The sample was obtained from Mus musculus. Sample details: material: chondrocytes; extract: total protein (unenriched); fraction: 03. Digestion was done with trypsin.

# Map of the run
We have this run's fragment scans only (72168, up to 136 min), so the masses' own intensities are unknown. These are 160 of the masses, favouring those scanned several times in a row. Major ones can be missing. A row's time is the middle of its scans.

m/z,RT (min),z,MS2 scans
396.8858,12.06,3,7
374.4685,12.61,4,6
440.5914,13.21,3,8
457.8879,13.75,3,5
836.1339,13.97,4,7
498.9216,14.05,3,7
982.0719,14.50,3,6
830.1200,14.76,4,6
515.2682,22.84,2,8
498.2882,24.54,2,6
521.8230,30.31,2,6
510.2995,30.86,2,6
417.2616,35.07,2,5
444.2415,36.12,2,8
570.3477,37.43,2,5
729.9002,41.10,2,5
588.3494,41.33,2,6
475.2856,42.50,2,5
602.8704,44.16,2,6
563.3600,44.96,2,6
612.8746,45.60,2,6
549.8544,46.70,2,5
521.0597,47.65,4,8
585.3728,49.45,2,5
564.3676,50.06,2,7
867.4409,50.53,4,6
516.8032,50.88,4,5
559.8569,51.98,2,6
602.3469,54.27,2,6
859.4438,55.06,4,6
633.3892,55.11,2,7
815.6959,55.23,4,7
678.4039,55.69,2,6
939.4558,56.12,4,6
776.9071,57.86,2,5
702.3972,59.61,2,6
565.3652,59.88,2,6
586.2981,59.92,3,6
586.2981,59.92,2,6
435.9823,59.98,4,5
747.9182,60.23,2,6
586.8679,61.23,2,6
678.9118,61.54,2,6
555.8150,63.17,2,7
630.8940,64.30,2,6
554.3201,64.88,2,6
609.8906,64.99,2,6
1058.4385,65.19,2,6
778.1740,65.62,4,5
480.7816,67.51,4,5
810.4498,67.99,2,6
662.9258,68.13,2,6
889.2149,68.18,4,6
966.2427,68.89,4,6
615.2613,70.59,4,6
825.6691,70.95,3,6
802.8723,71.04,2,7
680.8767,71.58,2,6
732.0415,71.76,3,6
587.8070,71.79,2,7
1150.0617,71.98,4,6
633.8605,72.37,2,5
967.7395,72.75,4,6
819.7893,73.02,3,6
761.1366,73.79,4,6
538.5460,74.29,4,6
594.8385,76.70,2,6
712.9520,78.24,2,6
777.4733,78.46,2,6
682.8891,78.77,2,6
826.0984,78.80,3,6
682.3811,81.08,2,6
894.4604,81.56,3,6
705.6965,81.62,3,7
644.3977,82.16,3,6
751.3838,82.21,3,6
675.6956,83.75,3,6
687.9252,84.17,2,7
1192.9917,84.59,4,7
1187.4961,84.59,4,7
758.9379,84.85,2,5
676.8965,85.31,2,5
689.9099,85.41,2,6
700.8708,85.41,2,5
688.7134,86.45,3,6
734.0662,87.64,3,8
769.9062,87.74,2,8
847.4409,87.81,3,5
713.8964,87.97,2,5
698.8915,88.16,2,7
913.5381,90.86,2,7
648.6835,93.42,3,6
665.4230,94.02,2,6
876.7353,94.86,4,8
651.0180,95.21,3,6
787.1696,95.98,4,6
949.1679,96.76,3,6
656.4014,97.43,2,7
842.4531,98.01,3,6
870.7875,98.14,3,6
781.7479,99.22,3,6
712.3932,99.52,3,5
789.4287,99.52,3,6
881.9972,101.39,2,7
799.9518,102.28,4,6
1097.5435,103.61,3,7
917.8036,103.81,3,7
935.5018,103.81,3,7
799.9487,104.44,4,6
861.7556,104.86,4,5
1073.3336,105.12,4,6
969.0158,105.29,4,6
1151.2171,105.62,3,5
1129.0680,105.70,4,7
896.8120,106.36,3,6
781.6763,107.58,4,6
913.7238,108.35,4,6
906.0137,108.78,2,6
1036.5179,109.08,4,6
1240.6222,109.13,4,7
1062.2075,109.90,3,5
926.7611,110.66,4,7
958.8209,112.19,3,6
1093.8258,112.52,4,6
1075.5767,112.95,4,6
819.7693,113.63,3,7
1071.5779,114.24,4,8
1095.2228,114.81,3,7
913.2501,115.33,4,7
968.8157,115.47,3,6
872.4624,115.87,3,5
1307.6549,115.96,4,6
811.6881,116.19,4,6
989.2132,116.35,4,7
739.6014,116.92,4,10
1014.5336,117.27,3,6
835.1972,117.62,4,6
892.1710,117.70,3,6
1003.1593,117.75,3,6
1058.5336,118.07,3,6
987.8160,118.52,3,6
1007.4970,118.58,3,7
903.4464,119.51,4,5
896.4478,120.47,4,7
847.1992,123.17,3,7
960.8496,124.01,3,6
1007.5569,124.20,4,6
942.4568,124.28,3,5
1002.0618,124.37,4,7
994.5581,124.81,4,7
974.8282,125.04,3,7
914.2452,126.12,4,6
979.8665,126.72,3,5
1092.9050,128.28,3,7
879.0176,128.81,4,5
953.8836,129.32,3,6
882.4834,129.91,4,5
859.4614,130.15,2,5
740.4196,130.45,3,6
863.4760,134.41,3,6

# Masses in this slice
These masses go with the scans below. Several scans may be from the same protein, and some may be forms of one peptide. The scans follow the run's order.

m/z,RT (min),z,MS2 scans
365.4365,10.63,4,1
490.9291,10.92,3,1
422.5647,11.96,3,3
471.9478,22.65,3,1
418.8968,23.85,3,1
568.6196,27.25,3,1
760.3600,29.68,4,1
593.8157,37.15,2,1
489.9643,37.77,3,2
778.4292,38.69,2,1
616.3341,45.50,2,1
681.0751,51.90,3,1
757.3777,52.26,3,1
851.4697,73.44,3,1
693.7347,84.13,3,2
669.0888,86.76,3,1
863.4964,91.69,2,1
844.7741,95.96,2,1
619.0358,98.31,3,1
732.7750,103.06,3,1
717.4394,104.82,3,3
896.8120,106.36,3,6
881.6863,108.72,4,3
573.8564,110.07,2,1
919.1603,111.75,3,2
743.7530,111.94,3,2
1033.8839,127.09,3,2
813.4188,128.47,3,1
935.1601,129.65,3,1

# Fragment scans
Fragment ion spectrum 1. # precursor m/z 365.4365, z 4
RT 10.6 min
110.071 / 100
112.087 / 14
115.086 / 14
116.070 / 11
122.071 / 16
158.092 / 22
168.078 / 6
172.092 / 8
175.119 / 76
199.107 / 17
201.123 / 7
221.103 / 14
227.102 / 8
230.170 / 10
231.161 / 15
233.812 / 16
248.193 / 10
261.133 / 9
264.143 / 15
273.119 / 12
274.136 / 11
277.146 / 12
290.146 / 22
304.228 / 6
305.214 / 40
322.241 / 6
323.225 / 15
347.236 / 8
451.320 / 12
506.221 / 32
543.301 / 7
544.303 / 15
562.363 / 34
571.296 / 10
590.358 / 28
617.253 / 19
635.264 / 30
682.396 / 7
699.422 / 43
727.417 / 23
Annotated peaks: 175.119 -> y1 +R, 290.146 -> y2 +D, 506.221 -> y4 +SE, 635.264 -> y5 +E, 231.161 -> b1++ +[TMTpro]-R, 590.358 -> b2 +E, 727.417 -> b3 +H, 158.092 -> y1-NH3, 273.119 -> y2-NH3, 617.253 -> y5-H2O, 562.363 -> a2, 699.422 -> a3, 199.107 -> int. PE-CO, 227.102 -> int. PE, 110.071 -> Imm-H, 112.087 -> Imm-R-NH3, 305.214 -> intact tag
Suggested sequence: [TMTpro]-REHPESEDR, 0.99

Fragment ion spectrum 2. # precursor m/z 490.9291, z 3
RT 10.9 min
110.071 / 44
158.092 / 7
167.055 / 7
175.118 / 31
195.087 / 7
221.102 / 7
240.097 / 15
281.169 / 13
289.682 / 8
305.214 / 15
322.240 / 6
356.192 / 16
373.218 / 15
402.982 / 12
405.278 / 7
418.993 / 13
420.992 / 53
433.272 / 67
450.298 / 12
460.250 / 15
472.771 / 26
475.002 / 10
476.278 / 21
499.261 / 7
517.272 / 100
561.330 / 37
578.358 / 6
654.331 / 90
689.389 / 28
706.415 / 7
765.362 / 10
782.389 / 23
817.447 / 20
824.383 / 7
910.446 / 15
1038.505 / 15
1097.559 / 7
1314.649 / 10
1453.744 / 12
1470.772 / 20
Annotated peaks: 175.118 -> y1 +R, 373.218 -> y3 +PT, 460.250 -> y4 +S, 517.272 -> y5 +G, 654.331 -> y6 +H, 782.389 -> y7 +Q, 910.446 -> y8 +Q, 1038.505 -> y9 +Q, 433.272 -> b1 +[TMTpro]-Q, 561.330 -> b2 +Q, 689.389 -> b3 +Q, 817.447 -> b4 +Q, 158.092 -> y1-NH3, 356.192 -> y3-NH3, 499.261 -> y5-H2O, 765.362 -> y7-NH3, 405.278 -> a1, 1470.772 -> prec, 195.087 -> int. HG, 110.071 -> Imm-H, 305.214 -> intact tag
Suggested sequence: [TMTpro]-QQQQHGSPTR, 0.99

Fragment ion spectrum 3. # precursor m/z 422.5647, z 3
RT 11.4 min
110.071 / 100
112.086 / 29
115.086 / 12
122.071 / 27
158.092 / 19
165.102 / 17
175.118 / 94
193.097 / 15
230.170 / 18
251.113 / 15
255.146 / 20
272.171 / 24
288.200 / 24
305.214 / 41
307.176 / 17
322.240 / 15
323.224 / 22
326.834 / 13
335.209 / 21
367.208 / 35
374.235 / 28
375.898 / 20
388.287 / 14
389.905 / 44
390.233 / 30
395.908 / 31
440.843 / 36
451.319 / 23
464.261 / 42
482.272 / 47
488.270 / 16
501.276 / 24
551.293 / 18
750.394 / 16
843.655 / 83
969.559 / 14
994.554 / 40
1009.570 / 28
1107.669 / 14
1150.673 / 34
Annotated peaks: no assignments
Suggested sequence: unknown

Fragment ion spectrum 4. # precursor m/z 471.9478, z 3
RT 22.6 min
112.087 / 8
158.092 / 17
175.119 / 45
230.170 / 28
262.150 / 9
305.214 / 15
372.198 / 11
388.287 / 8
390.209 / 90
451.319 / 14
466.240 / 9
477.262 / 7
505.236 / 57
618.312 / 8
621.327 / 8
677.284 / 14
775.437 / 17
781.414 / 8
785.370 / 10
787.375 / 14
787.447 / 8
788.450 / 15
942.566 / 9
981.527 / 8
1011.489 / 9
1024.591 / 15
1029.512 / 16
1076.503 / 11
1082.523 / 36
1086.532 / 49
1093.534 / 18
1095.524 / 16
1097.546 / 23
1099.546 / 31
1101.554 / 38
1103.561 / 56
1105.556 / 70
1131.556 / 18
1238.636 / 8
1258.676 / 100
Annotated peaks: 451.319 -> y1 +K[TMTpro], 477.262 -> y6++, 775.437 -> b4, 112.087 -> Imm-R-NH3, 305.214 -> intact tag
Suggested sequence: [TMTpro]-RAQDSTK[TMTpro], 0.90

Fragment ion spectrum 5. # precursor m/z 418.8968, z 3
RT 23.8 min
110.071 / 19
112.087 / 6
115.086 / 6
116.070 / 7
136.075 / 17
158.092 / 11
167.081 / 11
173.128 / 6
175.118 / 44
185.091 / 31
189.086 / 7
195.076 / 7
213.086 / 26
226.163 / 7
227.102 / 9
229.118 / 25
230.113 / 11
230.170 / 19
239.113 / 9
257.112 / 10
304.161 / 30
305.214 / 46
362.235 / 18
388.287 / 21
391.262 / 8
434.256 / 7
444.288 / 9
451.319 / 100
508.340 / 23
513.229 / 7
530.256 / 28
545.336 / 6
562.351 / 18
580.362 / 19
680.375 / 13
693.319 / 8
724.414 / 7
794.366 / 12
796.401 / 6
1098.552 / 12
Annotated peaks: 175.118 -> y1 +R, 304.161 -> y2 +E, 530.256 -> y4 +PE, 693.319 -> y5 +Y, 794.366 -> y6 +T, 158.092 -> y1-NH3, 513.229 -> y4-NH3, 545.336 -> b2-NH3, 112.087 -> Imm-R-NH3, 136.075 -> Imm-Y, 305.214 -> intact tag
Suggested sequence: [TMTpro]-RTYPEER, 0.99

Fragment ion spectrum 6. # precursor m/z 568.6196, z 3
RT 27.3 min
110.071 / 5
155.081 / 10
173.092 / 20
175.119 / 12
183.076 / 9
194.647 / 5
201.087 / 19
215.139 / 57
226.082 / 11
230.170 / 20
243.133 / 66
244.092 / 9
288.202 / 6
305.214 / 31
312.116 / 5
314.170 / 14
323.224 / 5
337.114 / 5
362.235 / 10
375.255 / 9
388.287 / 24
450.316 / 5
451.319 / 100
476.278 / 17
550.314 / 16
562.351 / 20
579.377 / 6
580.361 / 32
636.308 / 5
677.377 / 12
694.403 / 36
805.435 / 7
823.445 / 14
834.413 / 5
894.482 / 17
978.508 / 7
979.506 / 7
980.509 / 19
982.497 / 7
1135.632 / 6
Annotated peaks: 451.319 -> y1 +K[TMTpro], 579.377 -> y2 +Q, 362.235 -> b1 +[TMTpro]-G, 476.278 -> b2 +N, 636.308 -> b3 +C[Carbamidomethyl], 562.351 -> y2-NH3, 305.214 -> intact tag
Suggested sequence: [TMTpro]-GNC[Carbamidomethyl]QNSC[Carbamidomethyl]QK[TMTpro], 0.99

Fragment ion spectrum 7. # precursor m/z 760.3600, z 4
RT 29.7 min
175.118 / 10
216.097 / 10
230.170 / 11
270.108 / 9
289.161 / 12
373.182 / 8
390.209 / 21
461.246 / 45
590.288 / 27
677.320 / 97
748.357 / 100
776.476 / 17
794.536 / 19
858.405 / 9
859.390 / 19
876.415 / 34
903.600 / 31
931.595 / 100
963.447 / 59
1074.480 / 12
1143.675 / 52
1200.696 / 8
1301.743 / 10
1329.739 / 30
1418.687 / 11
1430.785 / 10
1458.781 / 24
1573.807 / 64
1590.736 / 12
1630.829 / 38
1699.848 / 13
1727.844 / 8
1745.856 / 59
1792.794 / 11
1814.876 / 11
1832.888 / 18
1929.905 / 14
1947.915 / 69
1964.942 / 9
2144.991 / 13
Annotated peaks: 175.118 -> y1 +R, 289.161 -> y3 +GG, 390.209 -> y4 +T, 461.246 -> y5 +A, 590.288 -> y6 +E, 677.320 -> y7 +S, 748.357 -> y8 +A, 876.415 -> y9 +Q, 963.447 -> y10 +S, 794.536 -> b2 +[TMTpro]-GK[TMTpro], 931.595 -> b3 +H, 1143.675 -> b5 +PD, 1200.696 -> b6 +G, 1329.739 -> b7 +E, 1458.781 -> b8 +E, 1573.807 -> b9 +D, 1630.829 -> b10 +G, 1745.856 -> b11 +N[Deamidated], 1832.888 -> b12 +S, 1947.915 -> b13 +D, 373.182 -> y4-NH3, 858.405 -> y9-H2O, 859.390 -> y9-NH3, 1074.480 -> y11-NH3, 1727.844 -> b11-H2O, 1814.876 -> b12-H2O, 1929.905 -> b13-H2O, 2144.991 -> b15-H2O, 903.600 -> a3, 1301.743 -> a7, 1430.785 -> a8, 216.097 -> int. QS, 270.108 -> int. PDG
Suggested sequence: [TMTpro]-GK[TMTpro]HPDGEEDGN[Deamidated]SDQSQASEATGGR, 0.90

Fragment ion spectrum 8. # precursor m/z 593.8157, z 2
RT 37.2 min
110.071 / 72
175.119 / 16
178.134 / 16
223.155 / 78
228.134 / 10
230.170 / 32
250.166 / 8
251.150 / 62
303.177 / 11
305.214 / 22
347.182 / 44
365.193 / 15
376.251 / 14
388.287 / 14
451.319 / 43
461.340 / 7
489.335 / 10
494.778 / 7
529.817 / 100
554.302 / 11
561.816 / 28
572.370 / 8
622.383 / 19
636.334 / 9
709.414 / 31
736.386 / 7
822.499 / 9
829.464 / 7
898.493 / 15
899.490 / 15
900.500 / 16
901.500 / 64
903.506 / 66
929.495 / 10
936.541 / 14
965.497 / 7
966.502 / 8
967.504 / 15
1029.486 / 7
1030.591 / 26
Annotated peaks: 175.119 -> y1 +R, 376.251 -> b1 +[TMTpro]-A, 489.335 -> b2 +L, 572.370 -> b3-CH4SO, 461.340 -> a2, 561.816 -> prec-CH4SO++, 305.214 -> intact tag
Suggested sequence: [TMTpro]-ALM[Oxidation]ASM[Oxidation]AR, 0.90

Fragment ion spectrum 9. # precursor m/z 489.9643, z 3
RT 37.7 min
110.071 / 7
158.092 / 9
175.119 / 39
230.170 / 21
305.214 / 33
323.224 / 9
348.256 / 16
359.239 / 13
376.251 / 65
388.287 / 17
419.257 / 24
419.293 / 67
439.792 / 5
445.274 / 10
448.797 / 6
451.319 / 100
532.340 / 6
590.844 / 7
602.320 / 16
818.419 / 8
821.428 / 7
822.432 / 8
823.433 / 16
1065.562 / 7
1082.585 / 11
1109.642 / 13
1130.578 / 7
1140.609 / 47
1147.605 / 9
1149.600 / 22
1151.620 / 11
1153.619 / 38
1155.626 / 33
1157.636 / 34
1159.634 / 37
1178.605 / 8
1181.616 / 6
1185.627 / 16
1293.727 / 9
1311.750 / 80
Annotated peaks: 175.119 -> y1 +R, 359.239 -> y3 +AL, 602.320 -> y5 +NE, 1109.642 -> b4, 590.844 -> b5++ +A, 158.092 -> y1-NH3, 305.214 -> intact tag
Suggested sequence: [TMTpro]-K[TMTpro]ENEALR, 0.90

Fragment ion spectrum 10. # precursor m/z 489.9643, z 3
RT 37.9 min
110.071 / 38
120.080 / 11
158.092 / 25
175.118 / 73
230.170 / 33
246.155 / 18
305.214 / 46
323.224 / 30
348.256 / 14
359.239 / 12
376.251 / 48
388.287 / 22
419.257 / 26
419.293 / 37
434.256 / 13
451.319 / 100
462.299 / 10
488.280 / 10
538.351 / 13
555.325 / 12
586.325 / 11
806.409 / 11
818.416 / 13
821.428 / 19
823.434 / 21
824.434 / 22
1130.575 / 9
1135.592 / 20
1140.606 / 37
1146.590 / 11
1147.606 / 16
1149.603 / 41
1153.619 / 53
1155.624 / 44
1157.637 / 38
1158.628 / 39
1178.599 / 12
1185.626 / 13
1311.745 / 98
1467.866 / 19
Annotated peaks: 175.118 -> y1 +R, 359.239 -> y3 +AL, 488.280 -> y4 +E, 555.325 -> b4++, 158.092 -> y1-NH3, 305.214 -> intact tag
Suggested sequence: [TMTpro]-K[TMTpro]ENEALR, 0.90

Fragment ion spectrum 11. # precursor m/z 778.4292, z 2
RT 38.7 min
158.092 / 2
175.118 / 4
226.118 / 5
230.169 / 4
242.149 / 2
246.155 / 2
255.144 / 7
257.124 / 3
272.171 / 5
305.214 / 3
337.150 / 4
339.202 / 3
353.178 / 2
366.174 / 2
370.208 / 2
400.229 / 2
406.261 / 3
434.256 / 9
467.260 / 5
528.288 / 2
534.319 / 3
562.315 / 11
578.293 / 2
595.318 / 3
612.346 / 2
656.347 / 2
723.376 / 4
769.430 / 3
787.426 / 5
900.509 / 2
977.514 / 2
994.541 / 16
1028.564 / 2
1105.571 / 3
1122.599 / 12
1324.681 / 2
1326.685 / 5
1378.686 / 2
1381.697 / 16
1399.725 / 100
Annotated peaks: 175.118 -> y1 +R, 272.171 -> y2 +P, 400.229 -> y3 +Q, 528.288 -> y4 +Q, 656.347 -> y5 +Q, 769.430 -> y6 +L, 994.541 -> y8 +PQ, 1122.599 -> y9 +Q, 434.256 -> b1 +[TMTpro]-E, 562.315 -> b2 +Q, 787.426 -> b4 +PQ, 900.509 -> b5 +L, 1028.564 -> b6 +Q, 158.092 -> y1-NH3, 255.144 -> y2-NH3, 977.514 -> y8-NH3, 1105.571 -> y9-NH3, 406.261 -> a1, 534.319 -> a2, 339.202 -> int. PQL, 370.208 -> int. QLQ, 467.260 -> int. QPQL, 595.318 -> int. PQLQQ, 723.376 -> int. PQLQQQ, 305.214 -> intact tag
Suggested sequence: [TMTpro]-EQPQLQQQPR, 0.99

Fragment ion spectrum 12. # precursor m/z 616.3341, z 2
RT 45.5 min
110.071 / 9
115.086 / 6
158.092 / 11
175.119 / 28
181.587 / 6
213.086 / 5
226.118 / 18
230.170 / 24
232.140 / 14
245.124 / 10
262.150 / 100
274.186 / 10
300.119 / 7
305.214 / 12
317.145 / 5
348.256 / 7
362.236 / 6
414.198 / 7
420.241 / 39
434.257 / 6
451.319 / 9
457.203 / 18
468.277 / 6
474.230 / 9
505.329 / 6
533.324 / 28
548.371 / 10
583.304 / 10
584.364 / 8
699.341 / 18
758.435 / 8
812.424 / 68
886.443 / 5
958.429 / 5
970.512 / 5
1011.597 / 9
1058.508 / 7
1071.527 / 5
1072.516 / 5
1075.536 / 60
Annotated peaks: 175.119 -> y1 +R, 262.150 -> y2 +S, 474.230 -> y4 +PD, 699.341 -> y6 +PQ, 812.424 -> y7 +L, 420.241 -> b1 +[TMTpro]-D, 533.324 -> b2 +L, 758.435 -> b4 +PQ, 970.512 -> b6 +PD, 158.092 -> y1-NH3, 245.124 -> y2-NH3, 457.203 -> y4-NH3, 505.329 -> a2, 213.086 -> int. PD, 226.118 -> int. PQ, 300.119 -> int. PDS, 305.214 -> intact tag
Suggested sequence: [TMTpro]-DLPQPDSR, 0.99

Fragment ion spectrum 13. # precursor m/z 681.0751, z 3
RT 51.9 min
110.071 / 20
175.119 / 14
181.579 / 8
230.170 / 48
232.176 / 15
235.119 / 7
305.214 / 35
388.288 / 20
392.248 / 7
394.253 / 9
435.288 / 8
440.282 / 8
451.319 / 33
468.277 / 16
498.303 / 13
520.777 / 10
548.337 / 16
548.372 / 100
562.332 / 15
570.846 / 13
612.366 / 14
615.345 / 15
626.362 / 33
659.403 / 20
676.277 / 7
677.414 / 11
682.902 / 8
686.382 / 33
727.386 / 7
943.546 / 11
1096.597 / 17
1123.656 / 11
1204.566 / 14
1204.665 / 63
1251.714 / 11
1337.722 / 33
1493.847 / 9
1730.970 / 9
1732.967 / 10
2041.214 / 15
Annotated peaks: 451.319 -> y1 +K[TMTpro], 548.372 -> y2 +P, 677.414 -> y3 +E, 498.303 -> b3++ +[TMTpro]-K[TMTpro]EE, 1123.656 -> b4 +Q, 562.332 -> b4++, 1251.714 -> b5 +Q, 626.362 -> b5++, 682.902 -> b6++ +L, 1493.847 -> b7 +E, 659.403 -> y3-H2O, 2041.214 -> prec, 305.214 -> intact tag
Suggested sequence: [TMTpro]-K[TMTpro]EEQQLEPK[TMTpro], 0.99

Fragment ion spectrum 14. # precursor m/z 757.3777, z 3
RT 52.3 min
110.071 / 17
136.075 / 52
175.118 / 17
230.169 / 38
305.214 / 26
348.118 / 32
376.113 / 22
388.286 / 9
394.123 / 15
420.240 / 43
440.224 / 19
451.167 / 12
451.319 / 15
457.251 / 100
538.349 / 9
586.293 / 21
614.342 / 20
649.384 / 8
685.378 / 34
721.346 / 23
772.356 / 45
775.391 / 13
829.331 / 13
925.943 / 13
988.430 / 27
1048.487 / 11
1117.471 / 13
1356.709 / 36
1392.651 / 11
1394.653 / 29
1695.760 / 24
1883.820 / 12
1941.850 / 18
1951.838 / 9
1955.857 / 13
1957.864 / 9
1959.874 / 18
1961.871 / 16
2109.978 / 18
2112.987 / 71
Annotated peaks: 175.118 -> y1 +R, 457.251 -> y5, 586.293 -> y6 +E, 772.356 -> y8 +GE, 988.430 -> y10 +SE, 1117.471 -> y11 +E, 775.391 -> y12++ +K[TMTpro], 925.943 -> y14++ +WD, 420.240 -> b1 +[TMTpro]-D, 721.346 -> b3 +WD, 440.224 -> y5-NH3, 649.384 -> int. K[TMTpro]ES, 305.214 -> intact tag
Suggested sequence: [TMTpro]-DWDK[TMTpro]ESEGEEPAGGR, 0.99

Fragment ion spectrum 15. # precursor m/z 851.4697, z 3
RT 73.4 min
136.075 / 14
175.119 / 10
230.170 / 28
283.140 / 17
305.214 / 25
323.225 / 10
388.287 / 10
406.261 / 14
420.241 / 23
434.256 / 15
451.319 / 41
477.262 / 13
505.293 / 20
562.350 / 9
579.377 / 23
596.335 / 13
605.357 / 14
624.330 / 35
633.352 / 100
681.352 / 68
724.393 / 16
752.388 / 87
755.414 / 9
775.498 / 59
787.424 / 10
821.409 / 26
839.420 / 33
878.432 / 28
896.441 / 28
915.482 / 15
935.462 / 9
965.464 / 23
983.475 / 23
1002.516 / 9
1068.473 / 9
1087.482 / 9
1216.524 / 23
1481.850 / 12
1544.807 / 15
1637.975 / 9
Annotated peaks: 451.319 -> y1 +K[TMTpro], 579.377 -> y2 +Q, 775.498 -> y4 +PV, 434.256 -> b1 +[TMTpro]-E, 505.293 -> b2 +A, 633.352 -> b3 +Q, 787.424 -> b5 +PG, 915.482 -> b6 +Q, 1002.516 -> b7 +S, 562.350 -> y2-NH3, 406.261 -> a1, 605.357 -> a3, 283.140 -> int. QPG, 136.075 -> Imm-Y, 305.214 -> intact tag
Suggested sequence: [TMTpro]-EAQPGQSQVSYQGLPVQK[TMTpro], 0.99

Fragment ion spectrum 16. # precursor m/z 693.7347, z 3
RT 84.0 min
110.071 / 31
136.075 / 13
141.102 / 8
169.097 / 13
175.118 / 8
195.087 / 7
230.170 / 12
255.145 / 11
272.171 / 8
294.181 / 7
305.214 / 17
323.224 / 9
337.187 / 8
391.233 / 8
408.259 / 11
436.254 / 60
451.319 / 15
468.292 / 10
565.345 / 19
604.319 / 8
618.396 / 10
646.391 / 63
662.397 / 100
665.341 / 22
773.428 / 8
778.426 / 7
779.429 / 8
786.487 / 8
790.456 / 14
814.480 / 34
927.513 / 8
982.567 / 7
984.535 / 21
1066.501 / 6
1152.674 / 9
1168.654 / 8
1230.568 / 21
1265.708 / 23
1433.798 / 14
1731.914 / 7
Annotated peaks: 175.118 -> y1 +R, 272.171 -> y2 +P, 468.292 -> y4 +PV, 565.345 -> y5 +P, 662.397 -> y6 +P, 790.456 -> y7 +Q, 927.513 -> y8 +H, 984.535 -> y9 +G, 1168.654 -> y11 +AL, 1265.708 -> y12 +P, 1433.798 -> y14 +PA, 436.254 -> b1 +[TMTpro]-M, 646.391 -> b3 +PL, 814.480 -> b5 +PA, 982.567 -> b7 +PA, 1152.674 -> b9 +LG, 255.145 -> y2-NH3, 773.428 -> y7-NH3, 408.259 -> a1, 618.396 -> a3, 786.487 -> a5, 141.102 -> int. PA-CO, 169.097 -> int. PA, 195.087 -> int. GH, 294.181 -> int. PPV, 337.187 -> int. PAPA, 391.233 -> int. PPPV, 604.319 -> int. PALGHQ, 110.071 -> Imm-H, 305.214 -> intact tag
Suggested sequence: [TMTpro]-MPLPAPALGHQPPPVPR, 0.99

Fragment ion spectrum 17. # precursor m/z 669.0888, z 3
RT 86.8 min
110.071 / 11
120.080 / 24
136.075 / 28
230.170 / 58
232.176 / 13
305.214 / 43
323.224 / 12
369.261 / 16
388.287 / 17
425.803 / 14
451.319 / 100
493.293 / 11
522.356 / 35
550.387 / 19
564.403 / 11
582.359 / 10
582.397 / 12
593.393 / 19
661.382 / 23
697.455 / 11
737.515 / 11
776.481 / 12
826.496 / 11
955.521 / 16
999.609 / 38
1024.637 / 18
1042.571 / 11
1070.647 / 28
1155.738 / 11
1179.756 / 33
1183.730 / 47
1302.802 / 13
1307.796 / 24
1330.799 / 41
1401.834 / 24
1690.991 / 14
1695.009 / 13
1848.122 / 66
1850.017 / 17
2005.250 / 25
Annotated peaks: 451.319 -> y1 +K[TMTpro], 550.387 -> y2 +V, 697.455 -> y3 +F, 826.496 -> y4 +E, 1042.571 -> y6 +TD, 737.515 -> b1 +[TMTpro]-K[TMTpro], 369.261 -> b1++, 425.803 -> b2++ +L, 1179.756 -> b5 +ITD, 2005.250 -> prec, 120.080 -> Imm-F, 305.214 -> intact tag
Suggested sequence: [TMTpro]-K[TMTpro]LITDEFVK[TMTpro], 0.99

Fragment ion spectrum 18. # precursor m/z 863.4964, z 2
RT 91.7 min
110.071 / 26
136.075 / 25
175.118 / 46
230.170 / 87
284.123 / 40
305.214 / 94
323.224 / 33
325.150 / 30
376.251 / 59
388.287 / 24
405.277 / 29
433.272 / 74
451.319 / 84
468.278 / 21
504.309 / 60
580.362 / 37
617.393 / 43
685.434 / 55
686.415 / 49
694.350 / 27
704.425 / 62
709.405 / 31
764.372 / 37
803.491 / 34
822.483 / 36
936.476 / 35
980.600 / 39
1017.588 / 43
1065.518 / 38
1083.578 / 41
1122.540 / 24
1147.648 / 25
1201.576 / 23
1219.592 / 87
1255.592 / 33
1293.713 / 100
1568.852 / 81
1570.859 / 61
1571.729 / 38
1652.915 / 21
Annotated peaks: 175.118 -> y1 +R, 685.434 -> y6, 1083.578 -> y10, 1293.713 -> y12 +PI, 433.272 -> b1 +[TMTpro]-Q, 405.277 -> a1, 305.214 -> intact tag
Suggested sequence: [TMTpro]-QPIGPEDVLGLQR, 0.80

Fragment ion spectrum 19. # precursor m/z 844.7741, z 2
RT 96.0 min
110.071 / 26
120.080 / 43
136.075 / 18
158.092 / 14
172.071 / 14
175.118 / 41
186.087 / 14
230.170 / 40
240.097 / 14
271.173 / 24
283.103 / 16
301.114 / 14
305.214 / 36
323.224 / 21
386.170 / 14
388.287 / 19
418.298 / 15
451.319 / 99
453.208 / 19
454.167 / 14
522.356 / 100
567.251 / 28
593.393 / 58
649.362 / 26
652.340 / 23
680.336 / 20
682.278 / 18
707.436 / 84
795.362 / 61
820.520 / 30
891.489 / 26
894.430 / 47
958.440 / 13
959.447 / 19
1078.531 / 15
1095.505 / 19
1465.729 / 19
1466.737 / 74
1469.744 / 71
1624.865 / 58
Annotated peaks: no assignments
Suggested sequence: no peptide assigned

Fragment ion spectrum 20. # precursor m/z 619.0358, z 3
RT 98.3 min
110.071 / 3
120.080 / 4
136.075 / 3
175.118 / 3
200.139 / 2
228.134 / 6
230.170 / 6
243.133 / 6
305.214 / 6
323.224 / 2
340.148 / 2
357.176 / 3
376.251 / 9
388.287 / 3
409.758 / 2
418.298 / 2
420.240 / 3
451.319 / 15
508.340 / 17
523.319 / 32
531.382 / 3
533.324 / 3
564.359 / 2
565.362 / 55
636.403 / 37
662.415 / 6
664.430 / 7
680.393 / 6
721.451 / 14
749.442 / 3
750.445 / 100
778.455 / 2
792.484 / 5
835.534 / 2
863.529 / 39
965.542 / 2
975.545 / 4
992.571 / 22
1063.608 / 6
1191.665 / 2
Annotated peaks: 451.319 -> y1 +K[TMTpro], 508.340 -> y2 +G, 565.362 -> y3 +G, 664.430 -> y4 +V, 721.451 -> y5 +G, 792.484 -> y6 +A, 376.251 -> b1 +[TMTpro]-A, 523.319 -> b2 +F, 636.403 -> b3 +I, 750.445 -> b4 +N, 863.529 -> b5 +L, 992.571 -> b6 +E, 1063.608 -> b7 +A, 1191.665 -> b9 +AG, 975.545 -> b6-NH3, 835.534 -> a5, 200.139 -> int. IN-CO, 228.134 -> int. IN, 243.133 -> int. LE, 357.176 -> int. NLE, 120.080 -> Imm-F, 305.214 -> intact tag
Suggested sequence: [TMTpro]-AFINLEAAGVGGK[TMTpro], 0.99

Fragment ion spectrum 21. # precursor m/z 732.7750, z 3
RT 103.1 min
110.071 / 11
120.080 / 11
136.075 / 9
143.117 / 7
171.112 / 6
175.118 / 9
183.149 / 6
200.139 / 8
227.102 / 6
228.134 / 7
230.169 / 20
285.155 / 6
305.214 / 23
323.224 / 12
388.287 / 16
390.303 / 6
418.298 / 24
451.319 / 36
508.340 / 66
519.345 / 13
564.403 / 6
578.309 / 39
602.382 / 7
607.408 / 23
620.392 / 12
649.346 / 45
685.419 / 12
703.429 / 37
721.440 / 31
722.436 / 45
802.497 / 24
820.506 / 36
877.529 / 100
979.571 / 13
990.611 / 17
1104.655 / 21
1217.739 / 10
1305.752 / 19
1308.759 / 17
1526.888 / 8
Annotated peaks: 451.319 -> y1 +K[TMTpro], 508.340 -> y2 +G, 607.408 -> y3 +V, 722.436 -> y4 +D, 979.571 -> y7 +GTV, 418.298 -> b1 +[TMTpro]-I, 519.345 -> b2 +T, 620.392 -> b3 +T, 721.440 -> b4 +T, 820.506 -> b5 +V, 877.529 -> b6 +G, 990.611 -> b7 +L, 1104.655 -> b8 +N, 1217.739 -> b9 +I, 602.382 -> b3-H2O, 703.429 -> b4-H2O, 802.497 -> b5-H2O, 390.303 -> a1, 143.117 -> int. GL-CO, 171.112 -> int. GL, 200.139 -> int. LN-CO, 228.134 -> int. LN, 285.155 -> int. GLN, 305.214 -> intact tag
Suggested sequence: [TMTpro]-ITTTVGLNIGTVDVGK[TMTpro], 0.99

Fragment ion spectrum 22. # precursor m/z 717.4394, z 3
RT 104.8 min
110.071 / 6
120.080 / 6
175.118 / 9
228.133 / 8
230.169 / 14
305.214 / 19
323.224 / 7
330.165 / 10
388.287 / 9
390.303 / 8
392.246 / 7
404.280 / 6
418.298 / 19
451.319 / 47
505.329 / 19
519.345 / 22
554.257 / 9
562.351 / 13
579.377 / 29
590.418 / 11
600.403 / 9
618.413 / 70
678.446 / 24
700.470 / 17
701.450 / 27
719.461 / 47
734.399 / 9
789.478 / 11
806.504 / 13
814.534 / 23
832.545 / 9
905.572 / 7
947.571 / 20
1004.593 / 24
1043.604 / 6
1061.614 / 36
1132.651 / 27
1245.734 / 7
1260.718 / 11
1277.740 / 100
Annotated peaks: 451.319 -> y1 +K[TMTpro], 579.377 -> y2 +Q, 678.446 -> y3 +V, 806.504 -> y4 +Q, 905.572 -> y5 +V, 392.246 -> b1 +[TMTpro]-S, 505.329 -> b2 +I, 618.413 -> b3 +I, 719.461 -> b4 +T, 832.545 -> b5 +L, 947.571 -> b6 +D, 1004.593 -> b7 +G, 1061.614 -> b8 +G, 1132.651 -> b9 +A, 1245.734 -> b10 +L, 562.351 -> y2-NH3, 789.478 -> y4-NH3, 600.403 -> b3-H2O, 701.450 -> b4-H2O, 814.534 -> b5-H2O, 1043.604 -> b8-H2O, 590.418 -> a3, 228.133 -> int. VQ, 330.165 -> int. TLD, 305.214 -> intact tag
Suggested sequence: [TMTpro]-SIITLDGGALVQVQK[TMTpro], 0.99

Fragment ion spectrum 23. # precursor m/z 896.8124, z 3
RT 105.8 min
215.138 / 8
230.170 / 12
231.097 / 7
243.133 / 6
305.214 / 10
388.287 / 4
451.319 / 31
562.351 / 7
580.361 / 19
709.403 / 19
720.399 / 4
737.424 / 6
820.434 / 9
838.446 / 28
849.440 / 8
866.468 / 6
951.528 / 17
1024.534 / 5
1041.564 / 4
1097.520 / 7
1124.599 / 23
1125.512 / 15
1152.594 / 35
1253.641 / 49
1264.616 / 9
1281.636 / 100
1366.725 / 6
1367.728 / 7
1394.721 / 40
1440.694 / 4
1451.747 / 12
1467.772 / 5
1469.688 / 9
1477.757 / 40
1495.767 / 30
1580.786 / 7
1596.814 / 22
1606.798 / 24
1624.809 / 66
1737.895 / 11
Annotated peaks: 451.319 -> y1 +K[TMTpro], 580.361 -> y2 +E, 709.403 -> y3 +E, 838.446 -> y4 +E, 951.528 -> y5 +L, 737.424 -> b3 +[TMTpro]-RFE, 866.468 -> b4 +E, 1024.534 -> b6 +TG, 1152.594 -> b7 +Q, 1281.636 -> b8 +E, 1394.721 -> b9 +L, 1495.767 -> b10 +T, 1624.809 -> b11 +E, 1737.895 -> b12 +L, 562.351 -> y2-H2O, 820.434 -> y4-H2O, 720.399 -> b3-NH3, 849.440 -> b4-NH3, 1264.616 -> b8-NH3, 1477.757 -> b10-H2O, 1606.798 -> b11-H2O, 1124.599 -> a7, 1253.641 -> a8, 1366.725 -> a9, 1467.772 -> a10, 1596.814 -> a11, 215.138 -> int. LT, 231.097 -> int. ET, 243.133 -> int. EL, 305.214 -> intact tag, 1367.728 -> a9 iso1
Suggested sequence: [TMTpro]-RFEETGQELTELLEEEK[TMTpro], 0.99

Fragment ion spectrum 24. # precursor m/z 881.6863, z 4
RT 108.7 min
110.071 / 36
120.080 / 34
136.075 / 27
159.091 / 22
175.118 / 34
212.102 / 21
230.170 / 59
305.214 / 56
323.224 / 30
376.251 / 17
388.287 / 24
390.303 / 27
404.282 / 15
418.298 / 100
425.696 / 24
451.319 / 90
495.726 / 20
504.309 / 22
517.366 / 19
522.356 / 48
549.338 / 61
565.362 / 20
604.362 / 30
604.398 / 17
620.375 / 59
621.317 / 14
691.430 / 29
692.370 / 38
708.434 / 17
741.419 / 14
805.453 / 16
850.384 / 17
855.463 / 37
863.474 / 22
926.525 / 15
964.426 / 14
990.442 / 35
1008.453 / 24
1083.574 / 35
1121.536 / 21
Annotated peaks: 451.319 -> y1 +K[TMTpro], 522.356 -> y2 +A, 708.434 -> y3 +W, 376.251 -> b1 +[TMTpro]-A, 504.309 -> b2 +Q, 692.370 -> b4 +MG, 805.453 -> b5 +I, 159.091 -> Imm-W, 305.214 -> intact tag
Suggested sequence: [TMTpro]-AQMGIGLGSENAAGPC[Carbamidomethyl]NWDEADIGPWAK[TMTpro], 0.90

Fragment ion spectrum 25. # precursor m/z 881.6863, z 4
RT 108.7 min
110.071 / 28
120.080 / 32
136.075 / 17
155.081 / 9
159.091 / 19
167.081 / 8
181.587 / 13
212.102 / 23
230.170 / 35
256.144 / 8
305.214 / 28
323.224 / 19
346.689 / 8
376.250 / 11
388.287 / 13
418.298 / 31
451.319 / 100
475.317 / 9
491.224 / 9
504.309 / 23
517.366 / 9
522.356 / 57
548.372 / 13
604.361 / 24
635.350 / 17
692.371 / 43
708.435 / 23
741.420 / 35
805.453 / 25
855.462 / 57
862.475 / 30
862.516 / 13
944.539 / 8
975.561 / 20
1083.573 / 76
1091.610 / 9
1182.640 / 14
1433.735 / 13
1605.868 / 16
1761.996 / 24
The same precursor as scan 24 and at about the same time. Recurring here: scan 24's b1, b2, b4, b5, y1, y2 and y3.
Annotated peaks: 451.319 -> y1 +K[TMTpro], 522.356 -> y2 +A, 708.435 -> y3 +W, 862.516 -> y5 +GP, 376.250 -> b1 +[TMTpro]-A, 504.309 -> b2 +Q, 635.350 -> b3 +M, 692.371 -> b4 +G, 805.453 -> b5 +I, 862.475 -> b6 +G, 975.561 -> b7 +L, 1433.735 -> b12, 155.081 -> int. GP, 159.091 -> Imm-W, 305.214 -> intact tag
Suggested sequence: [TMTpro]-AQMGIGLGSENAAGPC[Carbamidomethyl]NWDEADIGPWAK[TMTpro], 0.90

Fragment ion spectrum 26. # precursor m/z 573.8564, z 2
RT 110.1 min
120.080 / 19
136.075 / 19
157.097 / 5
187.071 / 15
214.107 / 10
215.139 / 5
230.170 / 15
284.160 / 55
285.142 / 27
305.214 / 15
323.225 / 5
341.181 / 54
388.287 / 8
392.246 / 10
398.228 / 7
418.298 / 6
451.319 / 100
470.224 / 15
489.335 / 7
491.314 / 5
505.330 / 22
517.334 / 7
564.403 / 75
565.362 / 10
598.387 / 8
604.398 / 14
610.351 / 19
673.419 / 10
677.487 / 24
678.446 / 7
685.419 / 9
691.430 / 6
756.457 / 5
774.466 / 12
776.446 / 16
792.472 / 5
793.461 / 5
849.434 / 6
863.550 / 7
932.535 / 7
Annotated peaks: 451.319 -> y1 +K[TMTpro], 564.403 -> y2 +L, 677.487 -> y3 +I, 863.550 -> y5 +GE, 284.160 -> b3 +VSP, 341.181 -> b4 +G, 470.224 -> b5 +E, 187.071 -> int. GE, 305.214 -> intact tag
Suggested sequence: VSPGEILK[TMTpro], 0.95

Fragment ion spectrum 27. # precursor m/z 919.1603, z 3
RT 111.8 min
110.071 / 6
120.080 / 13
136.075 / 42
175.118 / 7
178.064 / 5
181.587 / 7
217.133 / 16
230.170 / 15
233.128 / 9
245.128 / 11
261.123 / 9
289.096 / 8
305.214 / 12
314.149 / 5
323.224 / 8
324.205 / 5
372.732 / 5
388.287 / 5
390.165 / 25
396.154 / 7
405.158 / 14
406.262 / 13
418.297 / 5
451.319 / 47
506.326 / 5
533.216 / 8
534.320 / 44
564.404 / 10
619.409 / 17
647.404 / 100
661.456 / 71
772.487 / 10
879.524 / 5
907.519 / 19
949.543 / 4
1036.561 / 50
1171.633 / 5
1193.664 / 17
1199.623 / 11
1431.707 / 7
Annotated peaks: 451.319 -> y1 +K[TMTpro], 564.404 -> y2 +I, 661.456 -> y3 +P, 949.543 -> y5 +C[Carbamidomethyl]Q, 1193.664 -> y7 +PF, 406.262 -> b1 +[TMTpro]-T, 534.320 -> b2 +Q, 647.404 -> b3 +L, 907.519 -> b5 +PY, 1036.561 -> b6 +E, 1199.623 -> b7 +Y, 772.487 -> y4-NH3, 1431.707 -> b9-H2O, 506.326 -> a2, 619.409 -> a3, 879.524 -> a5, 1171.633 -> a7, 217.133 -> int. PF-CO, 233.128 -> int. PY-CO, 245.128 -> int. PF, 261.123 -> int. PY, 289.096 -> int. C[Carbamidomethyl]Q, 390.165 -> int. PYE, 405.158 -> int. PFC[Carbamidomethyl], 533.216 -> int. PFC[Carbamidomethyl]Q, 120.080 -> Imm-F, 136.075 -> Imm-Y, 305.214 -> intact tag
Suggested sequence: [TMTpro]-TQLPYEYYSLPFC[Carbamidomethyl]QPIK[TMTpro], 0.99

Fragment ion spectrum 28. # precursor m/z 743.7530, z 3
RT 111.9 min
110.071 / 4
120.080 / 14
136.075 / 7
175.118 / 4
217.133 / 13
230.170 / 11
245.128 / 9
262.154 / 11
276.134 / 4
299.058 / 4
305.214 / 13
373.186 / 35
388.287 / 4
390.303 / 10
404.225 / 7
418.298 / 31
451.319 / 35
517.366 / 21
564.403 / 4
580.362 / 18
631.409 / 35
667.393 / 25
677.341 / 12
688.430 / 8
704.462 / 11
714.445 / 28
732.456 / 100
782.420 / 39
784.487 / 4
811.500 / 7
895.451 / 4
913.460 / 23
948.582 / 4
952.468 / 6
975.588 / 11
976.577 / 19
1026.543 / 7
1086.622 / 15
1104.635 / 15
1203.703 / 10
Annotated peaks: 451.319 -> y1 +K[TMTpro], 580.362 -> y2 +E, 667.393 -> y3 +S, 782.420 -> y4 +N[Deamidated], 913.460 -> y5 +M, 1026.543 -> y6 +L, 418.298 -> b1 +[TMTpro]-I, 517.366 -> b2 +V, 631.409 -> b3 +N, 732.456 -> b4 +T, 976.577 -> b6 +PF, 1104.635 -> b7 +Q, 1203.703 -> b8 +V, 895.451 -> y5-H2O, 714.445 -> b4-H2O, 811.500 -> b5-H2O, 1086.622 -> b7-H2O, 390.303 -> a1, 704.462 -> a4, 948.582 -> a6, 217.133 -> int. PF-CO, 245.128 -> int. PF, 276.134 -> int. FQ, 373.186 -> int. PFQ, 120.080 -> Imm-F, 305.214 -> intact tag
Suggested sequence: [TMTpro]-IVNTPFQVLMN[Deamidated]SEK[TMTpro], 0.99

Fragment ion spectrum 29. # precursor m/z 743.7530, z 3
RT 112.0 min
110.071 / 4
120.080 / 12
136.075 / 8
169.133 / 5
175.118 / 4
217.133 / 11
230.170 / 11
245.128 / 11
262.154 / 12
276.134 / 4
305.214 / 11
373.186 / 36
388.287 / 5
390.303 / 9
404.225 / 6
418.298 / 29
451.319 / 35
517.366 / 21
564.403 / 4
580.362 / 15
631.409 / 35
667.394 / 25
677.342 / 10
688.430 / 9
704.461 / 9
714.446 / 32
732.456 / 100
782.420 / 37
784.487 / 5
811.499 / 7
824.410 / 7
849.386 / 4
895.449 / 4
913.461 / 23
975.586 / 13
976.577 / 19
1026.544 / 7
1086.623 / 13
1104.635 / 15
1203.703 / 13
Same precursor as scan 28 and at about the same time. The peaks in common include that scan's b7, b8, y1, y2, y3, y4, y5 and y6.
Annotated peaks: 451.319 -> y1 +K[TMTpro], 580.362 -> y2 +E, 667.394 -> y3 +S, 782.420 -> y4 +N[Deamidated], 913.461 -> y5 +M, 1026.544 -> y6 +L, 418.298 -> b1 +[TMTpro]-I, 517.366 -> b2 +V, 631.409 -> b3 +N, 732.456 -> b4 +T, 976.577 -> b6 +PF, 1104.635 -> b7 +Q, 1203.703 -> b8 +V, 895.449 -> y5-H2O, 714.446 -> b4-H2O, 811.499 -> b5-H2O, 1086.623 -> b7-H2O, 390.303 -> a1, 704.461 -> a4, 217.133 -> int. PF-CO, 245.128 -> int. PF, 276.134 -> int. FQ, 373.186 -> int. PFQ, 120.080 -> Imm-F, 305.214 -> intact tag
Suggested sequence: [TMTpro]-IVNTPFQVLMN[Deamidated]SEK[TMTpro], 0.99

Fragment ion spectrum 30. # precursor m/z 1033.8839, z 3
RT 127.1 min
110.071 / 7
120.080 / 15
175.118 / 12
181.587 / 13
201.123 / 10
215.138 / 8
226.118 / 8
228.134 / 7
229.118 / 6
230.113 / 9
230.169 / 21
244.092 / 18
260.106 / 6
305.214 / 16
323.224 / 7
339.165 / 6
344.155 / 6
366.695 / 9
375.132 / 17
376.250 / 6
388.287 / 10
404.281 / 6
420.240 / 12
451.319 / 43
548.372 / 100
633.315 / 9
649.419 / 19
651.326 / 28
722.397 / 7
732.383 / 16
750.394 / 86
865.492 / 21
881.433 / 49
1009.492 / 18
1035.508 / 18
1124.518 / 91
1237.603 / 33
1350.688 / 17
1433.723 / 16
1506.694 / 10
Annotated peaks: 451.319 -> y1 +K[TMTpro], 548.372 -> y2 +P, 649.419 -> y3 +T, 865.492 -> y5 +SE, 420.240 -> b1 +[TMTpro]-D, 651.326 -> b4 +SGS, 750.394 -> b5 +V, 881.433 -> b6 +M, 1009.492 -> b7 +Q, 1124.518 -> b8 +D, 1237.603 -> b9 +L, 1350.688 -> b10 +L, 633.315 -> b4-H2O, 732.383 -> b5-H2O, 1433.723 -> b11-H2O, 722.397 -> a5, 201.123 -> int. TV, 215.138 -> int. LT, 228.134 -> int. NL, 229.118 -> int. DL, 230.113 -> int. TQ, 244.092 -> int. QD, 260.106 -> int. MQ, 344.155 -> int. TQN, 375.132 -> int. MQD, 305.214 -> intact tag
Suggested sequence: [TMTpro]-DSGSVMQDLLTVTQNLEVSETPK[TMTpro], 0.99

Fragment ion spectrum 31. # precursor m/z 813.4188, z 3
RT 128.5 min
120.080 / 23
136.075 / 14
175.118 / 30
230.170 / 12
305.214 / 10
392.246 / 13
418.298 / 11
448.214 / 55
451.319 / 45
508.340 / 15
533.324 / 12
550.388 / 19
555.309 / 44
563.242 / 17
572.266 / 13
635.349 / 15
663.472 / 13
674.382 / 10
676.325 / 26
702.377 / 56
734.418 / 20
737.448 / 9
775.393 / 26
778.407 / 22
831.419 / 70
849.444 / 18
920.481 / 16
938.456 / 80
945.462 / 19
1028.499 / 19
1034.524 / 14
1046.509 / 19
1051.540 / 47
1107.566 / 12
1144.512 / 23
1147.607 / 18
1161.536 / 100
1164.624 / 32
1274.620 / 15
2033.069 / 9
Annotated peaks: 175.118 -> y1 +R, 448.214 -> y4 +SAD, 563.242 -> y5 +D, 676.325 -> y6 +I, 775.393 -> y7 +V, 938.456 -> y8 +Y, 1051.540 -> y9 +I, 1164.624 -> y10 +L, 392.246 -> b1 +[TMTpro]-S, 555.309 -> b2 +Y, 702.377 -> b3 +F, 831.419 -> b4 +E, 945.462 -> b5 +N, 1046.509 -> b6 +T, 1161.536 -> b7 +D, 1274.620 -> b8 +I, 1147.607 -> y10-NH3, 1028.499 -> b6-H2O, 1144.512 -> b7-NH3, 674.382 -> a3, 120.080 -> Imm-F, 136.075 -> Imm-Y, 305.214 -> intact tag
Suggested sequence: [TMTpro]-SYFENTDILIYVIDSADR, 0.99

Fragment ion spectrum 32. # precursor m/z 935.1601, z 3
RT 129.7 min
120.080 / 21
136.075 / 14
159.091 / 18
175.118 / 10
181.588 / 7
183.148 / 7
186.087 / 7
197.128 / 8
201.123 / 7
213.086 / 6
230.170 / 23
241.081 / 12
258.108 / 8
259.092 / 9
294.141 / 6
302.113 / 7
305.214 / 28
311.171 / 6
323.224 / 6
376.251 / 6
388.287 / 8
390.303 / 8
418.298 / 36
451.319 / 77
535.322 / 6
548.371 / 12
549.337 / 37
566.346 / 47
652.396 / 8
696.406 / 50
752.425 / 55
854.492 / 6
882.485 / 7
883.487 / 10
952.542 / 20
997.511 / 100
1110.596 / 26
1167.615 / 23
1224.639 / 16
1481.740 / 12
Annotated peaks: 451.319 -> y1 +K[TMTpro], 566.346 -> y2 +D, 752.425 -> y3 +W, 952.542 -> y5 +SL, 418.298 -> b1 +[TMTpro]-L, 549.337 -> b2 +M, 696.406 -> b3 +F, 882.485 -> b4 +W, 997.511 -> b5 +D, 1110.596 -> b6 +L, 1167.615 -> b7 +G, 1224.639 -> b8 +G, 1481.740 -> b10 +QE, 390.303 -> a1, 854.492 -> a4, 186.087 -> int. GQ, 201.123 -> int. SL, 241.081 -> int. EE-H2O, 258.108 -> int. QE, 259.092 -> int. EE, 302.113 -> int. WD, 120.080 -> Imm-F, 159.091 -> Imm-W, 305.214 -> intact tag
Suggested sequence: [TMTpro]-LMFWDLGGQEELQSLWDK[TMTpro], 0.99

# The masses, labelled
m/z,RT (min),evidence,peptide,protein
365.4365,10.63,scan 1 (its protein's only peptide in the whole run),[TMTpro]-REHPESEDR,Pdp2 (rests on one peptide)
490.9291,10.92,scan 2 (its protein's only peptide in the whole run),[TMTpro]-QQQQHGSPTR,Fam117b (rests on one peptide)
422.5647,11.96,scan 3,unknown,-
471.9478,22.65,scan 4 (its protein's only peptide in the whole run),[TMTpro]-RAQDSTK[TMTpro],Nol12 (rests on one peptide)
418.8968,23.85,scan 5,[TMTpro]-RTYPEER,Ylpm1
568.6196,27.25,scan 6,[TMTpro]-GNC[Carbamidomethyl]QNSC[Carbamidomethyl]QK[TMTpro],Ltbp1
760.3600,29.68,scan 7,[TMTpro]-GK[TMTpro]HPDGEEDGN[Deamidated]SDQSQASEATGGR,Maged2
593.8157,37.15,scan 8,[TMTpro]-ALM[Oxidation]ASM[Oxidation]AR,Maged2
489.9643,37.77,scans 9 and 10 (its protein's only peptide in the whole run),[TMTpro]-K[TMTpro]ENEALR,Gopc (rests on one peptide)
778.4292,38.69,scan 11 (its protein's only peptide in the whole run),[TMTpro]-EQPQLQQQPR,Hsdl2 (rests on one peptide)
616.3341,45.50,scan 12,[TMTpro]-DLPQPDSR,Ylpm1
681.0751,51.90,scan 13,[TMTpro]-K[TMTpro]EEQQLEPK[TMTpro],Smap1
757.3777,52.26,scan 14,[TMTpro]-DWDK[TMTpro]ESEGEEPAGGR,Rrp15
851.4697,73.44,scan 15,[TMTpro]-EAQPGQSQVSYQGLPVQK[TMTpro],Ltbp1
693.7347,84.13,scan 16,[TMTpro]-MPLPAPALGHQPPPVPR,Ylpm1
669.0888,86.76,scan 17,[TMTpro]-K[TMTpro]LITDEFVK[TMTpro],Maged2
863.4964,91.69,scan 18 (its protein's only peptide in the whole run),[TMTpro]-QPIGPEDVLGLQR (uncertain),"Unc119, if the peptide is right (rests on one peptide)"
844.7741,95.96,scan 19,unknown,-
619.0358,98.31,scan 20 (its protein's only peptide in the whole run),[TMTpro]-AFINLEAAGVGGK[TMTpro],Ermp1 (rests on one peptide)
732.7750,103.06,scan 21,[TMTpro]-ITTTVGLNIGTVDVGK[TMTpro],Arfrp1
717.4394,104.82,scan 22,[TMTpro]-SIITLDGGALVQVQK[TMTpro],Fabp4
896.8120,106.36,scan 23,[TMTpro]-RFEETGQELTELLEEEK[TMTpro],Arl3
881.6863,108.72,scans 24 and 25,[TMTpro]-AQMGIGLGSENAAGPC[Carbamidomethyl]NWDEADIGPWAK[TMTpro],Maged2
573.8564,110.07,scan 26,VSPGEILK[TMTpro],Rrp15
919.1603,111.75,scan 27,[TMTpro]-TQLPYEYYSLPFC[Carbamidomethyl]QPIK[TMTpro],Tm9sf4
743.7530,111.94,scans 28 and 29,[TMTpro]-IVNTPFQVLMN[Deamidated]SEK[TMTpro],Tm9sf4
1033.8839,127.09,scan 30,[TMTpro]-DSGSVMQDLLTVTQNLEVSETPK[TMTpro],Maged2
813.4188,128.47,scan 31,[TMTpro]-SYFENTDILIYVIDSADR,Arl3
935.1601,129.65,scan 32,[TMTpro]-LMFWDLGGQEELQSLWDK[TMTpro],Arfrp1

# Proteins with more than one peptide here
- Scans 5, 12 and 16: 3 peptides of YLP motif-containing protein 1 (Ylpm1, D3YWX2). These scans cover residues 995-1002 and 1779-1802 of its 2139 residues.
- Scans 6 and 15: 2 peptides of Latent-transforming growth factor beta-binding protein 1 (Ltbp1, Q8CG19). These scans cover residues 360-368 and 505-522 of its 1712 residues.
- Scans 7, 8, 17, 24, 25 and 30: 5 peptides of Melanoma-associated antigen D1 (Maged2, Q9ER67). These scans cover residues 22-44, 180-203, 208-215, 414-422 and 501-528 of its 616 residues.
- Scans 14 and 26: 2 peptides of RRP15-like protein (Rrp15, Q9CYX7). These scans cover residues 10-17 and 260-274 of its 281 residues.
- Scans 21 and 32: 2 peptides of ADP-ribosylation factor-related protein 1 (Arfrp1, Q8BXL7). These scans cover residues 53-68 and 71-88 of its 201 residues.
- Scans 23 and 31: 2 peptides of ADP-ribosylation factor-like protein 3 (Arl3, Q9WUL7). These scans cover residues 80-97 and 99-115 of its 182 residues.
- Scans 27, 28 and 29: 2 peptides of Transmembrane 9 superfamily member 4 (Tm9sf4, Q8BH24). These scans cover residues 52-68 and 85-98 of its 643 residues.